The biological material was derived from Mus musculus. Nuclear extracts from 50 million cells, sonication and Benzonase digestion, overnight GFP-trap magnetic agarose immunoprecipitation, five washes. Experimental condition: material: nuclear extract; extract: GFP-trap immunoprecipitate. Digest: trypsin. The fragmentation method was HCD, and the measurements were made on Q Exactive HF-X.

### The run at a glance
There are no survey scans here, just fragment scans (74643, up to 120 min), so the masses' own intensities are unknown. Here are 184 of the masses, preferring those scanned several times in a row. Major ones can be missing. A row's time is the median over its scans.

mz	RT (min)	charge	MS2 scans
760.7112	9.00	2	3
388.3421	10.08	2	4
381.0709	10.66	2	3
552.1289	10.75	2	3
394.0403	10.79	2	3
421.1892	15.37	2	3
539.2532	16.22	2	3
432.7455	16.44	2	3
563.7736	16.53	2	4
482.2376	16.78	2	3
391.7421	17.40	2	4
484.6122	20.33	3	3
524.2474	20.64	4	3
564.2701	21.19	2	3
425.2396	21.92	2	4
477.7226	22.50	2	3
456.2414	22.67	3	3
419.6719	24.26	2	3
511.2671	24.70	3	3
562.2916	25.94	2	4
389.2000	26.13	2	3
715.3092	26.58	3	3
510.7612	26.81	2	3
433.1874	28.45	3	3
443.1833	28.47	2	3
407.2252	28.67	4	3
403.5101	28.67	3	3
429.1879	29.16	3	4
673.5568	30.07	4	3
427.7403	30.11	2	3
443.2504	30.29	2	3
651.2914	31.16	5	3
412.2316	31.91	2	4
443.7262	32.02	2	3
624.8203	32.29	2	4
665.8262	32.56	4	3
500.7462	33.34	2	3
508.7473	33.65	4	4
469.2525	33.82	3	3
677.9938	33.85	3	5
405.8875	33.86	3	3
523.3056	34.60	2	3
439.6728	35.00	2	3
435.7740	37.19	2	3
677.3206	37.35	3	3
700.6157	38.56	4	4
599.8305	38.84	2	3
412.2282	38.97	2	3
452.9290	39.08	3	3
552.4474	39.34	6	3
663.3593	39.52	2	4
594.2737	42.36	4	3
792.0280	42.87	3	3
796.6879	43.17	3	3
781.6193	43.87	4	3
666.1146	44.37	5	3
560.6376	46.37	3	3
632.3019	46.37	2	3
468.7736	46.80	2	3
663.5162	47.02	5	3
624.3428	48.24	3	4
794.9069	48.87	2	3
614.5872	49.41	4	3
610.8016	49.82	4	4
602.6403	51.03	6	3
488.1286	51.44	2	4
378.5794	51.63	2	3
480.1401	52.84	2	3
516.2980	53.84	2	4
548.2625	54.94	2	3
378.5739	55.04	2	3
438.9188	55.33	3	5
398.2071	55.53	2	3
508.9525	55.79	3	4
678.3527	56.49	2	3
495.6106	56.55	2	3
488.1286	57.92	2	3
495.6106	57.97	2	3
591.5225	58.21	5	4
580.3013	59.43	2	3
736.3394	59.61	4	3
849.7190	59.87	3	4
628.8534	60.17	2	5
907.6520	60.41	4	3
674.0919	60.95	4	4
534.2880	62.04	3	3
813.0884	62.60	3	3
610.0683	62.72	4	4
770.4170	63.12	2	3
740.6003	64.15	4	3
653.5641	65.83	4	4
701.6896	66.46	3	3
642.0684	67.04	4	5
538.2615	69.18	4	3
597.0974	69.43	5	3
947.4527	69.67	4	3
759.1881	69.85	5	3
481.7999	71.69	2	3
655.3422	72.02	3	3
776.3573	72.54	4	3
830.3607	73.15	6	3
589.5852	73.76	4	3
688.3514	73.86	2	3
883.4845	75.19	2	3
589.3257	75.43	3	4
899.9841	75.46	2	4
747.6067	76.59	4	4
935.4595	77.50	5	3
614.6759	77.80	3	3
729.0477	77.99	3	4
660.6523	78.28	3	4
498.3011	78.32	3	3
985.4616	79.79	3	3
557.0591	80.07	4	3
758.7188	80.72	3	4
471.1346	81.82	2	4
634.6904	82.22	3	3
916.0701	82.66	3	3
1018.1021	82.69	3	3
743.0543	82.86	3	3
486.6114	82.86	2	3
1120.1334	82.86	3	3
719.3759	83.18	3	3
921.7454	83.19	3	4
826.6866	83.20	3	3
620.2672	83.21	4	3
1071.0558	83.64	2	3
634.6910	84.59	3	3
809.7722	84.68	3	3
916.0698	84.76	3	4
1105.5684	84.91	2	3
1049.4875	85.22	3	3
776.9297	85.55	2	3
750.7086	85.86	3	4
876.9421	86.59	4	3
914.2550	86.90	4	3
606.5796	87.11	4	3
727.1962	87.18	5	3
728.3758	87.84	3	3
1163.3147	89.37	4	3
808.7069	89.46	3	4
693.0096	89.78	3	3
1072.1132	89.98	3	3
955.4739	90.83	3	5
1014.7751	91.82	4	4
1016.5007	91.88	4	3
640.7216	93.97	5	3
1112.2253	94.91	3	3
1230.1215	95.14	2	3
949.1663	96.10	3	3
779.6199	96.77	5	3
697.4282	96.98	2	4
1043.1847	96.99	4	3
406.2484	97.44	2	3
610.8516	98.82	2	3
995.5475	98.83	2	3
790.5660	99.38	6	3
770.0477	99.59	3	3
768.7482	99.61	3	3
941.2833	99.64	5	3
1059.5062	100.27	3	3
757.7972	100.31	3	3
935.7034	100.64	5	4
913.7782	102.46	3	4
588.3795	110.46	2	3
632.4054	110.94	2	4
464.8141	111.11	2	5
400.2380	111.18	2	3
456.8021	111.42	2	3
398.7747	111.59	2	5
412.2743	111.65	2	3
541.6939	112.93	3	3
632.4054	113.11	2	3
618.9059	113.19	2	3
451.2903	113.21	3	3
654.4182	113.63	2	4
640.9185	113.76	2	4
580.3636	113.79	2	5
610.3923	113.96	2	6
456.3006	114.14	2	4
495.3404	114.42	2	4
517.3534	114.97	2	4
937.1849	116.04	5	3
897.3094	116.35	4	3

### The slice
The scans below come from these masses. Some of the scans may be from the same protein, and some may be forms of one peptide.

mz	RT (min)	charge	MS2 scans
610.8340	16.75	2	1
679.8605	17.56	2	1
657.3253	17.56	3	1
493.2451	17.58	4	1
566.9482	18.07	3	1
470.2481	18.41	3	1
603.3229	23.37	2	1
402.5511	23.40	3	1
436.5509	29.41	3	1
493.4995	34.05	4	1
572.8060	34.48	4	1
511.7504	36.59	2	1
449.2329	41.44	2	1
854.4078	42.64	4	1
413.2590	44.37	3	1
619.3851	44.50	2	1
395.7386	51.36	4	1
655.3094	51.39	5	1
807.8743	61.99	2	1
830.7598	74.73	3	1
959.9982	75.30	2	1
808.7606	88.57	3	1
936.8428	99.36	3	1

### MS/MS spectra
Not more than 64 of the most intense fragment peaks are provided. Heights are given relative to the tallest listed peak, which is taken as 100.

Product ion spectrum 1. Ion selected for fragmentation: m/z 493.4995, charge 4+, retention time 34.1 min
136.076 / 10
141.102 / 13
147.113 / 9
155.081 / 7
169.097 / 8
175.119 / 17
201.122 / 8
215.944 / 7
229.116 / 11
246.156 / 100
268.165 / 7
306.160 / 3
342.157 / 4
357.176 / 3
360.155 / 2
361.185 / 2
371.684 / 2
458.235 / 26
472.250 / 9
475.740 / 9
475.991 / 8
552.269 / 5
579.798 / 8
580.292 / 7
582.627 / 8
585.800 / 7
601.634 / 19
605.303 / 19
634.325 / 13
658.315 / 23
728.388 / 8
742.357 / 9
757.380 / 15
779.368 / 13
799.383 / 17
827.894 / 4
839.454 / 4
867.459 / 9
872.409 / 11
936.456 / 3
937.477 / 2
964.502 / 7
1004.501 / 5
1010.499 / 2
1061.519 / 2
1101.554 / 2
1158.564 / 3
Peaks accounted for: a(2) 141.102 | internal PG 155.081 | b(2) 169.097 | y(1) 175.119 | internal LS 201.122 | y(2) 246.156 | internal GHF 342.157 | internal FPD 360.155 | y(3) 361.185 | y(6)++ 371.684 | y(4) 458.235 | y(18)++++ 475.740 | y(18)++++ iso1 475.991 | y(16)+++ 582.627 | y(17)+++ 601.634 | y(5) 605.303 | y(6) 742.357 | b(15)++ 757.380 | y(7) 799.383
Putative IDs:
1. APGPRPLSAGMHGHFPDAR (secure)

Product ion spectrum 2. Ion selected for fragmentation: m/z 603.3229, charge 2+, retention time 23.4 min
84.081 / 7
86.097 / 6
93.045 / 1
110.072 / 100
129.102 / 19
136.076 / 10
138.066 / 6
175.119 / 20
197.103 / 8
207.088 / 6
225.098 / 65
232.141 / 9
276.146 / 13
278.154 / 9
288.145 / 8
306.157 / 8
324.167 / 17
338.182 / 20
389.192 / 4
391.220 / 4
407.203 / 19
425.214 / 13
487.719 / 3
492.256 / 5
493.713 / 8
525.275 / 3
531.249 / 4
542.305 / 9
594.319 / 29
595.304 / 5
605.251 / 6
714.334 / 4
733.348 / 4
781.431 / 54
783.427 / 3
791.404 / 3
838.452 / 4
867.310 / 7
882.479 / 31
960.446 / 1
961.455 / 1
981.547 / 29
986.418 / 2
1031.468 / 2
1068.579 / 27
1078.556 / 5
Peaks accounted for: Imm-H 110.072 | y(1) 175.119 | a(2) 197.103 | b(2)-H2O 207.088 | b(2) 225.098 | b(3)-H2O 306.157 | b(3) 324.167 | y(8)++ 391.220 | b(4)-H2O 407.203 | b(4) 425.214 | y(5)-NH3 525.275 | y(5) 542.305 | parent-H2O++ 594.319 | y(8) 781.431 | y(9) 882.479 | y(10) 981.547 | y(11) 1068.579
Putative IDs:
1. HSVTPAAPQAAR (secure)

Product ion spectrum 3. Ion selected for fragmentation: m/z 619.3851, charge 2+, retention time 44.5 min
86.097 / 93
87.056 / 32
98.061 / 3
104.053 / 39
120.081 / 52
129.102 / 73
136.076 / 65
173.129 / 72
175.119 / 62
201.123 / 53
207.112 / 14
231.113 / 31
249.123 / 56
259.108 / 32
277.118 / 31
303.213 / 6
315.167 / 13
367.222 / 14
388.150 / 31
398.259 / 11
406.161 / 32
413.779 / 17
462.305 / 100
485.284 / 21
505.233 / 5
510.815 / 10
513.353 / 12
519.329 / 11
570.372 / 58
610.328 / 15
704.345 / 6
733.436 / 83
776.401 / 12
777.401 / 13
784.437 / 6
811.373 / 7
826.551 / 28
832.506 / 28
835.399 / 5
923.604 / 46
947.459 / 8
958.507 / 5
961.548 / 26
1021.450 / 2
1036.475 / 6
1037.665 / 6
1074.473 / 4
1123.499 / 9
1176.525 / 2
Peaks accounted for: Imm-L/I 86.097 | Imm-N 87.056 | y(1)-H2O 129.102 | a(2) 173.129 | b(2) 201.123 | y(2) 303.213 | b(3) 315.167 | y(7)++ 413.779 | y(8)++ 462.305 | y(9)-NH3++ 510.815 | y(9)++ 519.329 | y(7) 826.551 | y(8) 923.604
Putative IDs:
1. SLNPPLTIVRK (probable)
Probably mixed in: EFEVYGPIKR, 2+, precursor 619.33. Ions: y(1) 175.119 | b(2) 277.118 | b(3) 406.161 | b(4) 505.233 | y(4) 513.353 | y(5) 570.372 | y(6) 733.436 | y(7) 832.506 | y(8) 961.548

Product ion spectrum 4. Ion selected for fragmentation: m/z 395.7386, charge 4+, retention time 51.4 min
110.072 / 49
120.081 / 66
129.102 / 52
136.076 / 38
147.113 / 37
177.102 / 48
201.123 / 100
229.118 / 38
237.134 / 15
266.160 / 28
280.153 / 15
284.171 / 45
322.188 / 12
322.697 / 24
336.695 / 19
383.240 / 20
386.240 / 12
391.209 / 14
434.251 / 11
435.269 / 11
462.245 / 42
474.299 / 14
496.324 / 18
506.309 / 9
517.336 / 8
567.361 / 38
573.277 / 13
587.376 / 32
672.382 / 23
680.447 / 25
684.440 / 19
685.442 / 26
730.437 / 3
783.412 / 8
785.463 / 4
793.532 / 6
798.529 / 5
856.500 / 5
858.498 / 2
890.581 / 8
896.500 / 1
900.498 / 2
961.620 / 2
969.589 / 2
Peaks accounted for: Imm-H 110.072 | y(1)-H2O 129.102 | y(1) 147.113 | a(2) 201.123 | b(2) 229.118 | internal VH 237.134 | y(2)-H2O 266.160 | y(2) 284.171 | y(3) 383.240 | internal PVGH 391.209 | internal PVGHA 462.245 | y(4) 496.324 | y(5) 567.361 | y(6) 680.447 | y(7) 793.532 | y(8) 890.581 | b(9) 900.498 | y(9) 961.620
Putative IDs:
1. VEPVGHAPLLALVHK (secure)

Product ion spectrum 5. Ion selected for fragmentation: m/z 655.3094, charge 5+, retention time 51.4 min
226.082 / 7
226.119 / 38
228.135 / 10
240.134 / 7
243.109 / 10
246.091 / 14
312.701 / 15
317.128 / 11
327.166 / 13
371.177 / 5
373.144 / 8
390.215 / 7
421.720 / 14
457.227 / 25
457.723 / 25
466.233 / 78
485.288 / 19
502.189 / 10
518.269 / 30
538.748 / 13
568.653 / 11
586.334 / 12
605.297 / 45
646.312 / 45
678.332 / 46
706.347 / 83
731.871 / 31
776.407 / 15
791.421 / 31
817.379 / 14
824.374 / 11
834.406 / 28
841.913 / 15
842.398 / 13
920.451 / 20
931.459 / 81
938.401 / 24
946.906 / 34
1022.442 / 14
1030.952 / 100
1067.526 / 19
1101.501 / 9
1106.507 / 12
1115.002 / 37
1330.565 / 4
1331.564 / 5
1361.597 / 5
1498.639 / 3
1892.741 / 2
Peaks accounted for: no assignments
Putative IDs: no peptide assigned

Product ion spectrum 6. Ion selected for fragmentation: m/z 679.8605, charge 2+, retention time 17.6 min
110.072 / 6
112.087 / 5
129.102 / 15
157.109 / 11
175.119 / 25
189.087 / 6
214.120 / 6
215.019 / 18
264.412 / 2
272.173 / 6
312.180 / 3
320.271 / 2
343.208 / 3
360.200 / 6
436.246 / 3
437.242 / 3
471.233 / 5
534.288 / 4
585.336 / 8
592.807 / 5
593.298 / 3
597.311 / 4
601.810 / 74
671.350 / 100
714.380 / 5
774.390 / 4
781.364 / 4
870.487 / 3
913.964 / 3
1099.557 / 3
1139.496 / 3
Peaks accounted for: Imm-R-NH3 112.087 | y(1)-H2O 157.109 | y(1) 175.119 | b(3) 343.208 | y(3) 360.200 | y(4)-H2O 471.233 | b(5) 585.336 | b(10)++ 592.807 | parent-NH3++ 671.350 | b(6) 714.380 | y(6) 774.390 | b(7) 870.487
Putative IDs:
1. VSRIEEREQGR (secure)

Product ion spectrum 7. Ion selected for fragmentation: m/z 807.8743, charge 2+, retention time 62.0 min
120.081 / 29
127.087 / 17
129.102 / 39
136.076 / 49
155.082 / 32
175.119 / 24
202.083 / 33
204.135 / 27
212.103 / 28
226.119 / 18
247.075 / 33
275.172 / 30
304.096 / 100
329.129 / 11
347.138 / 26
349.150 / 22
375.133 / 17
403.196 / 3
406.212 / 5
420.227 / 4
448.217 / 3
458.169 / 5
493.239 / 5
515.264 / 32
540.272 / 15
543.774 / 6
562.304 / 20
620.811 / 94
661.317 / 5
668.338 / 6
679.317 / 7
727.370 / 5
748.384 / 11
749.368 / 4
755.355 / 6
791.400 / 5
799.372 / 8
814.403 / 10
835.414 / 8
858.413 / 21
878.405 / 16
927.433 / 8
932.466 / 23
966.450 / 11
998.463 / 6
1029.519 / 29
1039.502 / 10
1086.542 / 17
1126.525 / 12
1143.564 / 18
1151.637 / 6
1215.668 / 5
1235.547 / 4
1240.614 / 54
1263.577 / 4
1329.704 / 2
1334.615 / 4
Peaks accounted for: internal PG-CO 127.087 | y(1)-H2O 129.102 | internal PG 155.082 | y(2) 204.135 | internal PGG 212.103 | internal GAP 226.119 | b(2) 247.075 | y(3) 275.172 | b(3) 304.096 | a(4) 347.138 | b(4) 375.133 | internal PGGPP 406.212 | internal PGGPPS 493.239 | y(10)++ 515.264 | y(11)++ 543.774 | y(6) 562.304 | y(13)++ 620.811 | y(7) 748.384 | y(8) 835.414 | y(9) 932.466 | y(10) 1029.519 | y(11) 1086.542 | y(12) 1143.564 | y(13) 1240.614
Putative IDs:
1. MDGAPGGPPSWGMVAGK (secure)

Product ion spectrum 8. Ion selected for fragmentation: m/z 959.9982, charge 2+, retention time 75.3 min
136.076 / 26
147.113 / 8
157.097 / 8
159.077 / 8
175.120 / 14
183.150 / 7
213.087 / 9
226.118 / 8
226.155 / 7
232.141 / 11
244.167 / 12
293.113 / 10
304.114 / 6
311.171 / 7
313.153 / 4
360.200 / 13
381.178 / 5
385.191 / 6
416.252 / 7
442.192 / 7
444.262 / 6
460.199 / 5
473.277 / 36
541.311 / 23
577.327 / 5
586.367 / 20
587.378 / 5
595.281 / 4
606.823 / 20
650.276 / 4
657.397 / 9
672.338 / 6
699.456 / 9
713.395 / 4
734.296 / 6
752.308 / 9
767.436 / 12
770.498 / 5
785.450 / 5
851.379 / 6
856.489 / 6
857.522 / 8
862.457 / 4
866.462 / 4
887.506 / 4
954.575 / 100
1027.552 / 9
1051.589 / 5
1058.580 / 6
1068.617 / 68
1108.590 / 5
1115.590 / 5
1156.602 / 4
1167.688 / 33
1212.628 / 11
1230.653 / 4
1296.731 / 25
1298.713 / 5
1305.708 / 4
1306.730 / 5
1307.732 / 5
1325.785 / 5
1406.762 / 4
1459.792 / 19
Peaks accounted for: Imm-Y 136.076 | b(2) 157.097 | internal SA 159.077 | y(1) 175.120 | b(3)-H2O 226.118 | y(2) 232.141 | internal EY 293.113 | internal SSE 304.114 | internal VNP 311.171 | b(4)-H2O 313.153 | y(3) 360.200 | b(5)-H2O 442.192 | y(5) 586.367 | y(6) 699.456 | b(7)-H2O 734.296 | b(7) 752.308 | b(8) 851.379 | y(8) 857.522 | y(9) 954.575 | y(10)-NH3 1051.589 | y(10) 1068.617 | y(11) 1167.688 | y(12) 1296.731 | y(13) 1459.792
Putative IDs:
1. GVSSEYEVNPSALLLQGR (secure)

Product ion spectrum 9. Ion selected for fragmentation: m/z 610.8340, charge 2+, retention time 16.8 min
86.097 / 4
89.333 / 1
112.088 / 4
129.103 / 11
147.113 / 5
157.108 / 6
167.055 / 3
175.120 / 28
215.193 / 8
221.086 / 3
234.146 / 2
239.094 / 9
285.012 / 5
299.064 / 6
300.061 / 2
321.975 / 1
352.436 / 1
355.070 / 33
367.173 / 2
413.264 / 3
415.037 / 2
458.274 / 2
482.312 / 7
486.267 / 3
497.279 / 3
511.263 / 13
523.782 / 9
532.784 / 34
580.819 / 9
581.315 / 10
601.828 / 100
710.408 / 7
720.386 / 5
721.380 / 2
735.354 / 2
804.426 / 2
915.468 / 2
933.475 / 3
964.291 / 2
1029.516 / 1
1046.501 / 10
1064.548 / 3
Peaks accounted for: Imm-R-NH3 112.088 | y(1)-H2O 157.108 | y(1) 175.120 | y(5) 497.279 | b(5) 511.263 | b(11)++ 523.782 | y(11)++ 532.784 | parent-H2O++ 601.828 | y(7) 710.408 | b(11)-NH3 1029.516
Putative IDs:
1. RAPADGRGPPAR (probable)

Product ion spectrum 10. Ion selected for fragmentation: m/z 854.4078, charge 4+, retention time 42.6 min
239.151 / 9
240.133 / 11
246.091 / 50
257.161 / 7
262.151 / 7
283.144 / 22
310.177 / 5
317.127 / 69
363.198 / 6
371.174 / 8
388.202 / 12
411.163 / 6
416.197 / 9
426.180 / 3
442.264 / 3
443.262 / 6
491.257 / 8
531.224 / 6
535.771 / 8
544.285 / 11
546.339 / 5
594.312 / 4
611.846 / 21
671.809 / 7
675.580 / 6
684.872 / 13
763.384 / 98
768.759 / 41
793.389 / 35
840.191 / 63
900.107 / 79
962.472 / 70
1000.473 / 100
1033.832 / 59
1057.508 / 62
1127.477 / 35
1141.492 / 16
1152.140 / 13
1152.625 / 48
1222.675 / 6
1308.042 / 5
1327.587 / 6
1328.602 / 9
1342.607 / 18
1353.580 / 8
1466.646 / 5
Peaks accounted for: internal APA 240.133 | b(2) 246.091 | b(3) 317.127 | a(4) 388.202 | internal HSAD 411.163 | b(4) 416.197 | b(5) 531.224 | y(10)-NH3++ 535.771 | y(10)++ 544.285 | y(13)++ 684.872 | y(21)+++ 763.384 | y(25)+++ 900.107 | y(28)+++ 1000.473 | b(11) 1127.477 | b(13)-NH3 1353.580
Putative IDs:
1. MNAVDSVHSADSRYEESPAPALPQTSGASQRR (probable)

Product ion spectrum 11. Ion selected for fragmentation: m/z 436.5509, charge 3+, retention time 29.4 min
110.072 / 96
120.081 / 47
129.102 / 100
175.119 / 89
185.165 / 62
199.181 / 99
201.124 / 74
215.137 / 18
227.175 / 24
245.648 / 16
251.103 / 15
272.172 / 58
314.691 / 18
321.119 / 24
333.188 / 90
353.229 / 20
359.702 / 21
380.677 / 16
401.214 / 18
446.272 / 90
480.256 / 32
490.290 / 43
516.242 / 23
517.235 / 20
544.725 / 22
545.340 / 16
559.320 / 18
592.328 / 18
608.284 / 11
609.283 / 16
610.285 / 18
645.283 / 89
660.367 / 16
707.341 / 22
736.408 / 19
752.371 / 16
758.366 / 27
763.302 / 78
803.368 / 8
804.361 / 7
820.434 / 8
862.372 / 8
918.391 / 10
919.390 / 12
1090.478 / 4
Peaks accounted for: y(1) 175.119 | y(3) 333.188 | y(4) 446.272 | b(5) 517.235 | y(5) 545.340 | y(6) 660.367 | b(7) 763.302 | b(8) 862.372
Putative IDs:
1. ERSGSMDVISAR (secure)
Probably mixed in: LLEDEPR, 2+, precursor 436.23. Ions: b(2) 227.175 | y(2) 272.172 | y(3) 401.214 | y(4) 516.242 | y(5) 645.283 | y(6) 758.366

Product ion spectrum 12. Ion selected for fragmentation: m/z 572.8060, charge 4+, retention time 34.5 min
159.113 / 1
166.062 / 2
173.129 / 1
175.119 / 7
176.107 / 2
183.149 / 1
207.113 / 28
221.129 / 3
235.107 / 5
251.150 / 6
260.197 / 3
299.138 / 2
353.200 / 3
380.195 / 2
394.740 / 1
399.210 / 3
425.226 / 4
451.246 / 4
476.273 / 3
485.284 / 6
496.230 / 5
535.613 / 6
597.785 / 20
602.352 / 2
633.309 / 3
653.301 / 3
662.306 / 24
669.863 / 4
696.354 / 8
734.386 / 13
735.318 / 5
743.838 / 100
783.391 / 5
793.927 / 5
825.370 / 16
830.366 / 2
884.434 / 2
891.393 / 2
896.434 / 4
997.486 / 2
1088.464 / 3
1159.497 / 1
Peaks accounted for: y(2) 260.197 | y(4) 476.273 | b(11)++ 602.352 | y(6) 696.354 | y(7) 783.391 | y(8) 884.434
Putative IDs:
1. AIQRKPNPLANSNTSGYSELK (probable)

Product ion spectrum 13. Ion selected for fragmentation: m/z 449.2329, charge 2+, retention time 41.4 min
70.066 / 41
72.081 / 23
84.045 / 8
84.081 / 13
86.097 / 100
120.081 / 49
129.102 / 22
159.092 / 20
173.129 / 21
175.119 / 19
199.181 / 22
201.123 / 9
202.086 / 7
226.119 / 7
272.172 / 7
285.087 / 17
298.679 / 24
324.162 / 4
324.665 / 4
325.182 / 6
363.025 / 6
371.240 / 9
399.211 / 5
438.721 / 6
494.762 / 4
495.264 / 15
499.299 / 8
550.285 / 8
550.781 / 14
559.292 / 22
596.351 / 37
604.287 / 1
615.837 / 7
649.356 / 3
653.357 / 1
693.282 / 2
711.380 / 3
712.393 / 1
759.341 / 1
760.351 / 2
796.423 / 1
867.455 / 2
Peaks accounted for: Imm-P 70.066 | Imm-V 72.081 | Imm-Q-NH3 84.045 | Imm-W 159.092 | y(1) 175.119 | y(2) 272.172 | y(5)++ 298.679 | y(3) 371.240 | y(4) 499.299 | y(5) 596.351 | y(6) 711.380
Putative IDs:
1. WDPQVPR (secure)

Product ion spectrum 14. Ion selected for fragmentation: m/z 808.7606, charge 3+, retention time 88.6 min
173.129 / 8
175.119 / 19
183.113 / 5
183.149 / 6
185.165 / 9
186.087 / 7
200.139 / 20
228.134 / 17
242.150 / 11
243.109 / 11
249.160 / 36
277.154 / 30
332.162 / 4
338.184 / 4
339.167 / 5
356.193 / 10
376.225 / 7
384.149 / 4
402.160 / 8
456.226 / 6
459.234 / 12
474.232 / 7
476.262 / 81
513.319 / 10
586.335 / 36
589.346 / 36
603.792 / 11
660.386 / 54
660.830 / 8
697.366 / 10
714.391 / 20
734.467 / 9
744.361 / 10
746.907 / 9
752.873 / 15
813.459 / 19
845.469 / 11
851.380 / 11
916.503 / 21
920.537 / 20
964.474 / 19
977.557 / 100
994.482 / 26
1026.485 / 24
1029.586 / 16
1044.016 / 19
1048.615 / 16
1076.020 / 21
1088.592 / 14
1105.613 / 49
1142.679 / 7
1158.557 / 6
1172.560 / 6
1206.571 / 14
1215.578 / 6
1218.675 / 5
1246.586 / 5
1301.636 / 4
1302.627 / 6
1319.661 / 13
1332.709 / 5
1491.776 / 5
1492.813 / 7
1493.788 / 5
Peaks accounted for: y(1) 175.119 | internal QG 186.087 | internal NL-CO 200.139 | internal NL 228.134 | internal IQ 242.150 | internal QN 243.109 | internal YI-CO 249.160 | internal YI 277.154 | internal IQN 356.193 | b(4)-H2O 384.149 | b(4) 402.160 | y(4)-NH3 459.234 | b(9)-NH3++ 474.232 | y(4) 476.262 | y(5) 589.346 | b(11)++ 603.792 | y(6) 660.386 | b(14)-NH3++ 744.361 | b(14)++ 752.873 | y(8) 920.537 | b(9) 964.474 | y(9) 977.557 | y(10)-NH3 1088.592 | y(10) 1105.613 | b(11) 1206.571 | b(12)-NH3 1302.627 | b(12) 1319.661
Putative IDs:
1. GSQEGTKYIQNLQGLFALPFGR (secure)

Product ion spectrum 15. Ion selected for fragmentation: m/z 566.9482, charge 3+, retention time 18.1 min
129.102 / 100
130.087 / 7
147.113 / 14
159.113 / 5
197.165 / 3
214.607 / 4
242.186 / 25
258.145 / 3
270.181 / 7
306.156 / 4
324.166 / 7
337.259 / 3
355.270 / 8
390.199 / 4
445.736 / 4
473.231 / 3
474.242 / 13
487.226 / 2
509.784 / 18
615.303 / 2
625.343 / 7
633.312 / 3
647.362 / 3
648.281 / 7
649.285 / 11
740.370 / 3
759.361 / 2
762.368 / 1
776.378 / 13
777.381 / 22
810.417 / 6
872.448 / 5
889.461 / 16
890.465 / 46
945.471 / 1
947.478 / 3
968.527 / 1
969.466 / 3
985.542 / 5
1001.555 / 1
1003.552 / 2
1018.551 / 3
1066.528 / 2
Peaks accounted for: b(2) 258.145 | b(5)-H2O 615.303 | y(6) 625.343 | b(5) 633.312 | y(7) 740.370 | y(11) 1066.528
Putative IDs:
1. KEHTHPSAADGPQAPR (probable)
Probably mixed in: LKIKEENEK, 2+, precursor 565.82. Ions: y(1) 147.113 | b(2) 242.186 | b(3) 355.270 | y(3) 390.199 | y(5) 648.281 | y(6) 776.378 | y(7) 889.461

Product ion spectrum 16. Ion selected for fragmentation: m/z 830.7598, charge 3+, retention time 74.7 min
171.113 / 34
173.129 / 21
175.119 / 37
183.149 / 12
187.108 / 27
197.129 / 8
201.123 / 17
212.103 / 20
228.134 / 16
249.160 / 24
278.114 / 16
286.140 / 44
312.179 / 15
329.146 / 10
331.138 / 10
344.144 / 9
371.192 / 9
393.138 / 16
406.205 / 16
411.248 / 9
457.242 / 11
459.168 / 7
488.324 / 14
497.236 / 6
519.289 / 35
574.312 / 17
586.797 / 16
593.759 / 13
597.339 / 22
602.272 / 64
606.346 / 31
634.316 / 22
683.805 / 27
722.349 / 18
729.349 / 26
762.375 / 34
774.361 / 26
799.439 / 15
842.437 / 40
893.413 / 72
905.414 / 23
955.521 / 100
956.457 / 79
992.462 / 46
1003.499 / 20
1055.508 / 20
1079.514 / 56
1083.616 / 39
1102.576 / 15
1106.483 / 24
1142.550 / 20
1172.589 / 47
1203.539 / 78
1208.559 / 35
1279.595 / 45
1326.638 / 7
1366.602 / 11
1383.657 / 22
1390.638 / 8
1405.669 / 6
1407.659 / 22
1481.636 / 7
Peaks accounted for: internal LG 171.113 | a(2) 173.129 | y(1) 175.119 | internal SV 187.108 | b(2) 201.123 | internal DLG 286.140 | internal QAE 329.146 | y(4) 406.205 | internal KQAE 457.242 | y(5) 519.289 | b(10)-H2O++ 597.339 | b(10)++ 606.346 | y(6) 634.316 | b(6) 729.349 | y(7) 762.375 | b(14)++ 799.439 | b(7) 842.437 | y(8) 893.413 | b(8) 955.521 | y(10) 1079.514 | b(9) 1083.616 | y(11) 1208.559 | y(12) 1279.595 | y(13)-NH3 1390.638 | y(13) 1407.659
Putative IDs:
1. TVNREELLKQAESVMQDLGSSR (secure)
Probably mixed in: LYGPSSVSFADDFVR, 2+, precursor 830.40. Ions: y(6) 722.349 | y(10) 1142.550 | y(12) 1326.638 | y(13) 1383.657

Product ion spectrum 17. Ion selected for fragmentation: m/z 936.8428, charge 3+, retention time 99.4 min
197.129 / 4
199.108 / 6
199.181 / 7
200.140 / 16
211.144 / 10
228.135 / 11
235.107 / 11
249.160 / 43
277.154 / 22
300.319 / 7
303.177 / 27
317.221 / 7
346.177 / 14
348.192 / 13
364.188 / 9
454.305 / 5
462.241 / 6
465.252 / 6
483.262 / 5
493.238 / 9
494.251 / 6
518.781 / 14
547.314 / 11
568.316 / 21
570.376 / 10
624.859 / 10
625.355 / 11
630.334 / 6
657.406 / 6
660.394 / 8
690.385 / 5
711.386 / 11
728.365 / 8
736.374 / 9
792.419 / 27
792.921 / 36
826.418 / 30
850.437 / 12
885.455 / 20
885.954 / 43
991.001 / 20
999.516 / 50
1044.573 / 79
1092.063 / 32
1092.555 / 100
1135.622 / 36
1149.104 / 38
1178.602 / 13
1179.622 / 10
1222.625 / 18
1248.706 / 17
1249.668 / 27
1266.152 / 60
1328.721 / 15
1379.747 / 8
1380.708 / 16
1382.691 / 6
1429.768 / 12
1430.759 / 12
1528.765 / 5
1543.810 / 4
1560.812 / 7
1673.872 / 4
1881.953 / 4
Peaks accounted for: y(3) 317.221 | internal IMT 346.177 | b(8)++ 462.241 | b(9)++ 518.781 | y(5) 547.314 | b(10)++ 568.316 | b(11)++ 624.859 | y(6) 660.394 | b(12)++ 690.385 | b(6) 711.386 | internal PTWLTE 728.365 | b(7) 826.418 | y(9) 1044.573 | b(10) 1135.622 | b(11) 1248.706 | y(12) 1328.721 | b(12) 1379.747 | y(13) 1429.768 | y(13) iso1 1430.759 | y(14) 1560.812
Putative IDs:
1. ANRQLQDPLVIMTGNIPTWLTELGK (secure)

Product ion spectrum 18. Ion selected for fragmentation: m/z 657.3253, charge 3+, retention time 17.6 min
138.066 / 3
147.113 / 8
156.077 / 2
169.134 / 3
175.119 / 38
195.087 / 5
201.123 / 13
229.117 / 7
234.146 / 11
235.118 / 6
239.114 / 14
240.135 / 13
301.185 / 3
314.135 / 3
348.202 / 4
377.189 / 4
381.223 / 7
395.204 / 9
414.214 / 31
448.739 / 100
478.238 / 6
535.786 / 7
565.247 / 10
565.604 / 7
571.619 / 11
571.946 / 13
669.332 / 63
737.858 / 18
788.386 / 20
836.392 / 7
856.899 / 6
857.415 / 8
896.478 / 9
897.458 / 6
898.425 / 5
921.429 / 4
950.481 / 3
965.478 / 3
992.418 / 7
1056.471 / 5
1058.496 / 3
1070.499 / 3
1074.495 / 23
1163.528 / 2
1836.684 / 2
Peaks accounted for: y(1) 175.119 | internal HP 235.118 | internal HT 239.114 | b(2)-H2O 240.135 | b(3)-H2O 377.189 | b(3) 395.204 | y(8)++ 448.739 | b(4)-H2O 478.238 | y(13)++ 669.332 | y(14)++ 737.858 | y(15)++ 788.386 | y(8) 896.478 | b(17)++ 898.425 | y(17)++ 921.429 | b(10) 1074.495
Putative IDs:
1. KEHTHPSAADGPQAPRDR (probable)

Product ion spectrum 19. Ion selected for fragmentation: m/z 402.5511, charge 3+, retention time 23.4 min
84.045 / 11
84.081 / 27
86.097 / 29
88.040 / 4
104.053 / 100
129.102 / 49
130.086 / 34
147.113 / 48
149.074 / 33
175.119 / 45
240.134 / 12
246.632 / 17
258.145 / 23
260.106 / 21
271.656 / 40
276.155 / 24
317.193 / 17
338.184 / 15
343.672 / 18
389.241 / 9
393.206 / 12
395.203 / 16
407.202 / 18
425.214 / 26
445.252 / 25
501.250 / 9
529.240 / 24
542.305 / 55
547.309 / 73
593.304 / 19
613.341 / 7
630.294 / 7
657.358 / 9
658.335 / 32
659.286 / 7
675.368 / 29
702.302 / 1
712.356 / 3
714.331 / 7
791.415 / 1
Same neutral mass as scan 2, at another charge and at about the same time. The peaks in common include scan 2's b(4), y(1) and y(5).
Peaks accounted for: Imm-Q-NH3 84.045 | y(1) 175.119 | internal PAA 240.134 | y(5)++ 271.656 | y(3) 317.193 | b(4)-H2O 407.202 | b(4) 425.214 | y(4) 445.252 | y(5) 542.305 | b(6) 593.304 | y(6) 613.341
Putative IDs:
1. HSVTPAAPQAAR (secure)

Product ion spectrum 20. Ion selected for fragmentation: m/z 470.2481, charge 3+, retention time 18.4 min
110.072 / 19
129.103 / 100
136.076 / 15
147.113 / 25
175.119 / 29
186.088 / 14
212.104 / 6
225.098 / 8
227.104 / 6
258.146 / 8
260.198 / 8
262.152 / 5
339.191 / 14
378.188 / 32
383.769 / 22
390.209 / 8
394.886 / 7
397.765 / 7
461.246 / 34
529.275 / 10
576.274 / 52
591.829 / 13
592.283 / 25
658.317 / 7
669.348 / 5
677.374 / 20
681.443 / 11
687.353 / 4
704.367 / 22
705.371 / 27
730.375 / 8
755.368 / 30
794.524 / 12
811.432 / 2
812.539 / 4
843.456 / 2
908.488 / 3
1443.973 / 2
Peaks accounted for: Imm-Y 136.076 | y(1) 175.119 | y(2) 262.152 | y(3) 390.209 | y(4) 461.246 | y(5) 576.274 | b(5) 592.283 | y(11)++ 669.348 | a(6) 677.374 | b(6)-H2O 687.353 | y(6) 704.367 | b(6) 705.371
Putative IDs:
1. AYRNSIKDAQSR (secure)

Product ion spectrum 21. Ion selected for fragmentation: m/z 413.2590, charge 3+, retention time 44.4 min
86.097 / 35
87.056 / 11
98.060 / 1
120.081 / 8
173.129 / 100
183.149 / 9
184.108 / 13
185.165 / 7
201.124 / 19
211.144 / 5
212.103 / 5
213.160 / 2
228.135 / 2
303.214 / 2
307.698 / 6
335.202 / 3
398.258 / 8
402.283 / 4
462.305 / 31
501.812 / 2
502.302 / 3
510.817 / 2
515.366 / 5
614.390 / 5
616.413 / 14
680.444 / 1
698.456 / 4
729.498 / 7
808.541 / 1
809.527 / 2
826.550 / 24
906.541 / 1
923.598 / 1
Same neutral mass as scan 3, at another charge and at about the same time. Recurring here: that scan's b(2), y(2), y(7), y(8) and y(8)++.
Peaks accounted for: Imm-L/I 86.097 | Imm-N 87.056 | a(2) 173.129 | internal PL-CO 183.149 | internal NP-CO 184.108 | internal IV-CO 185.165 | b(2) 201.124 | internal PL 211.144 | internal NP 212.103 | internal IV 213.160 | internal LN 228.135 | y(2) 303.214 | y(3) 402.283 | y(8)++ 462.305 | y(9)-NH3++ 510.817 | y(4) 515.366 | y(5) 616.413 | internal PLTIVR 680.444 | y(6) 729.498 | y(7)-H2O 808.541 | y(7)-NH3 809.527 | y(7) 826.550 | y(8) 923.598
Putative IDs:
1. SLNPPLTIVRK (secure)

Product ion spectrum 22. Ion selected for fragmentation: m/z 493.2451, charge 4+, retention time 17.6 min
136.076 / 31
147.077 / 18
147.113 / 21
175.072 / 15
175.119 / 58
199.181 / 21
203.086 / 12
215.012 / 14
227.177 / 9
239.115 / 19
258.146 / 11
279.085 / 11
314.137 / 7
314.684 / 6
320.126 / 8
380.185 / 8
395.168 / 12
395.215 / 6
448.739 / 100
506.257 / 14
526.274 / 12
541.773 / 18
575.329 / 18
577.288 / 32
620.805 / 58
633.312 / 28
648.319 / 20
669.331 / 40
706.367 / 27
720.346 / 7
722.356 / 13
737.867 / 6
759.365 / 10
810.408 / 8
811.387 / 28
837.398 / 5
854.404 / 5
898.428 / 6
The same neutral mass as scan 18, at another charge and at about the same time. Shared peaks include that scan's b(17)++, y(1), y(8)++, y(13)++ and y(14)++.
Peaks accounted for: y(1) 175.119 | internal HT 239.115 | b(2) 258.146 | y(8)++ 448.739 | y(9)++ 506.257 | y(4)-NH3 526.274 | y(10)++ 541.773 | y(11)++ 577.288 | y(12)++ 620.805 | b(5) 633.312 | y(13)++ 669.331 | y(14)++ 737.867 | b(17)++ 898.428
Putative IDs:
1. KEHTHPSAADGPQAPRDR (secure)

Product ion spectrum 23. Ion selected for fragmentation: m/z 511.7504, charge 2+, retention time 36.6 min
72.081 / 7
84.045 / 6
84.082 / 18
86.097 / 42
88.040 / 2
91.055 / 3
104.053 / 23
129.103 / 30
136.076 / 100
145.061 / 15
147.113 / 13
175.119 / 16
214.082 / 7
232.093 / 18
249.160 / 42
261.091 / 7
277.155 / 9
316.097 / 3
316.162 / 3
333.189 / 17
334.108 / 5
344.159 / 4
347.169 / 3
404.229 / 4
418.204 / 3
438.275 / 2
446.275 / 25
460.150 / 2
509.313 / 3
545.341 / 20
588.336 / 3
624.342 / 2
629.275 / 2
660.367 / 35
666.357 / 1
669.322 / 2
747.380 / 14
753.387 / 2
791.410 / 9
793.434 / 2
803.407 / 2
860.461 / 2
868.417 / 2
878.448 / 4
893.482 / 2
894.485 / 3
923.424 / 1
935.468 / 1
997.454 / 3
Relative to scan 11, the neutral mass is about 285.14 Da lighter. Shared peaks include that scan's y(1), y(3), y(4), y(5) and y(6). Moved by the same mass: that scan's b(5) to 232.093 (b(3) here).
Peaks accounted for: Imm-V 72.081 | Imm-L/I 86.097 | Imm-D 88.040 | Imm-M 104.053 | b(2) 145.061 | y(1) 175.119 | b(3)-H2O 214.082 | b(3) 232.093 | internal SMD-H2O 316.097 | y(3)-NH3 316.162 | y(3) 333.189 | internal SMD 334.108 | y(4) 446.275 | b(5)-H2O 460.150 | y(5) 545.341 | y(6) 660.367 | y(7) 791.410 | y(8) 878.448 | y(9) 935.468
Putative IDs:
1. SGSMDVISAR (secure)

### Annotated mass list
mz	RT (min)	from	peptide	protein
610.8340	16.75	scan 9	RAPADGRGPPAR	Shroom3
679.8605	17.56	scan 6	VSRIEEREQGR	Shroom3
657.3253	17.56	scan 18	KEHTHPSAADGPQAPRDR	Shroom3
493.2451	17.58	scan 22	KEHTHPSAADGPQAPRDR	Shroom3
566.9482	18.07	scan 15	KEHTHPSAADGPQAPR	Shroom3
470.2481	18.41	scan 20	AYRNSIKDAQSR	Shroom3
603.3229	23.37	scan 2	HSVTPAAPQAAR	Shroom3
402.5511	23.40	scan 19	HSVTPAAPQAAR	Shroom3
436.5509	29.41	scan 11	ERSGSMDVISAR	Shroom3
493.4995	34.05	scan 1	APGPRPLSAGMHGHFPDAR	Shroom3
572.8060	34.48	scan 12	AIQRKPNPLANSNTSGYSELK	Trip12
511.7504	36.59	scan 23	SGSMDVISAR	Shroom3
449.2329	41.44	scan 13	WDPQVPR	Shroom3
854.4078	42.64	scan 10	MNAVDSVHSADSRYEESPAPALPQTSGASQRR	Shroom3
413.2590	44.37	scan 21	SLNPPLTIVRK	Trip12
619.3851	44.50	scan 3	SLNPPLTIVRK	Trip12
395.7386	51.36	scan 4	VEPVGHAPLLALVHK	Trip12
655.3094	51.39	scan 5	unassigned	-
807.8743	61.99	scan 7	MDGAPGGPPSWGMVAGK	Shroom3
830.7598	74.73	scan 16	TVNREELLKQAESVMQDLGSSR	Trip12
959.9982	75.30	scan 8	GVSSEYEVNPSALLLQGR	Shroom3
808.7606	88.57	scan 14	GSQEGTKYIQNLQGLFALPFGR	Trip12
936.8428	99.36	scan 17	ANRQLQDPLVIMTGNIPTWLTELGK	Trip12

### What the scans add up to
- Scans 1, 2, 6, 7, 8, 9, 10, 11, 13, 15, 18, 19, 20, 22 and 23: 13 peptides of Protein Shroom3 (Shroom3, Q9QXN0). These scans cover residues 281-292, 316-333, 722-753, 775-785, 861-872, 922-933, 986-997, 1142-1159, 1175-1181, 1197-1213 and 1326-1344 of its 1986 residues.
- Scans 3, 4, 12, 14, 16, 17 and 21: 6 peptides of E3 ubiquitin-protein ligase TRIP12 (Trip12, G5E870). These scans cover residues 828-848, 1240-1254, 1545-1569, 1625-1646, 1695-1716 and 1964-1974 of its 2025 residues.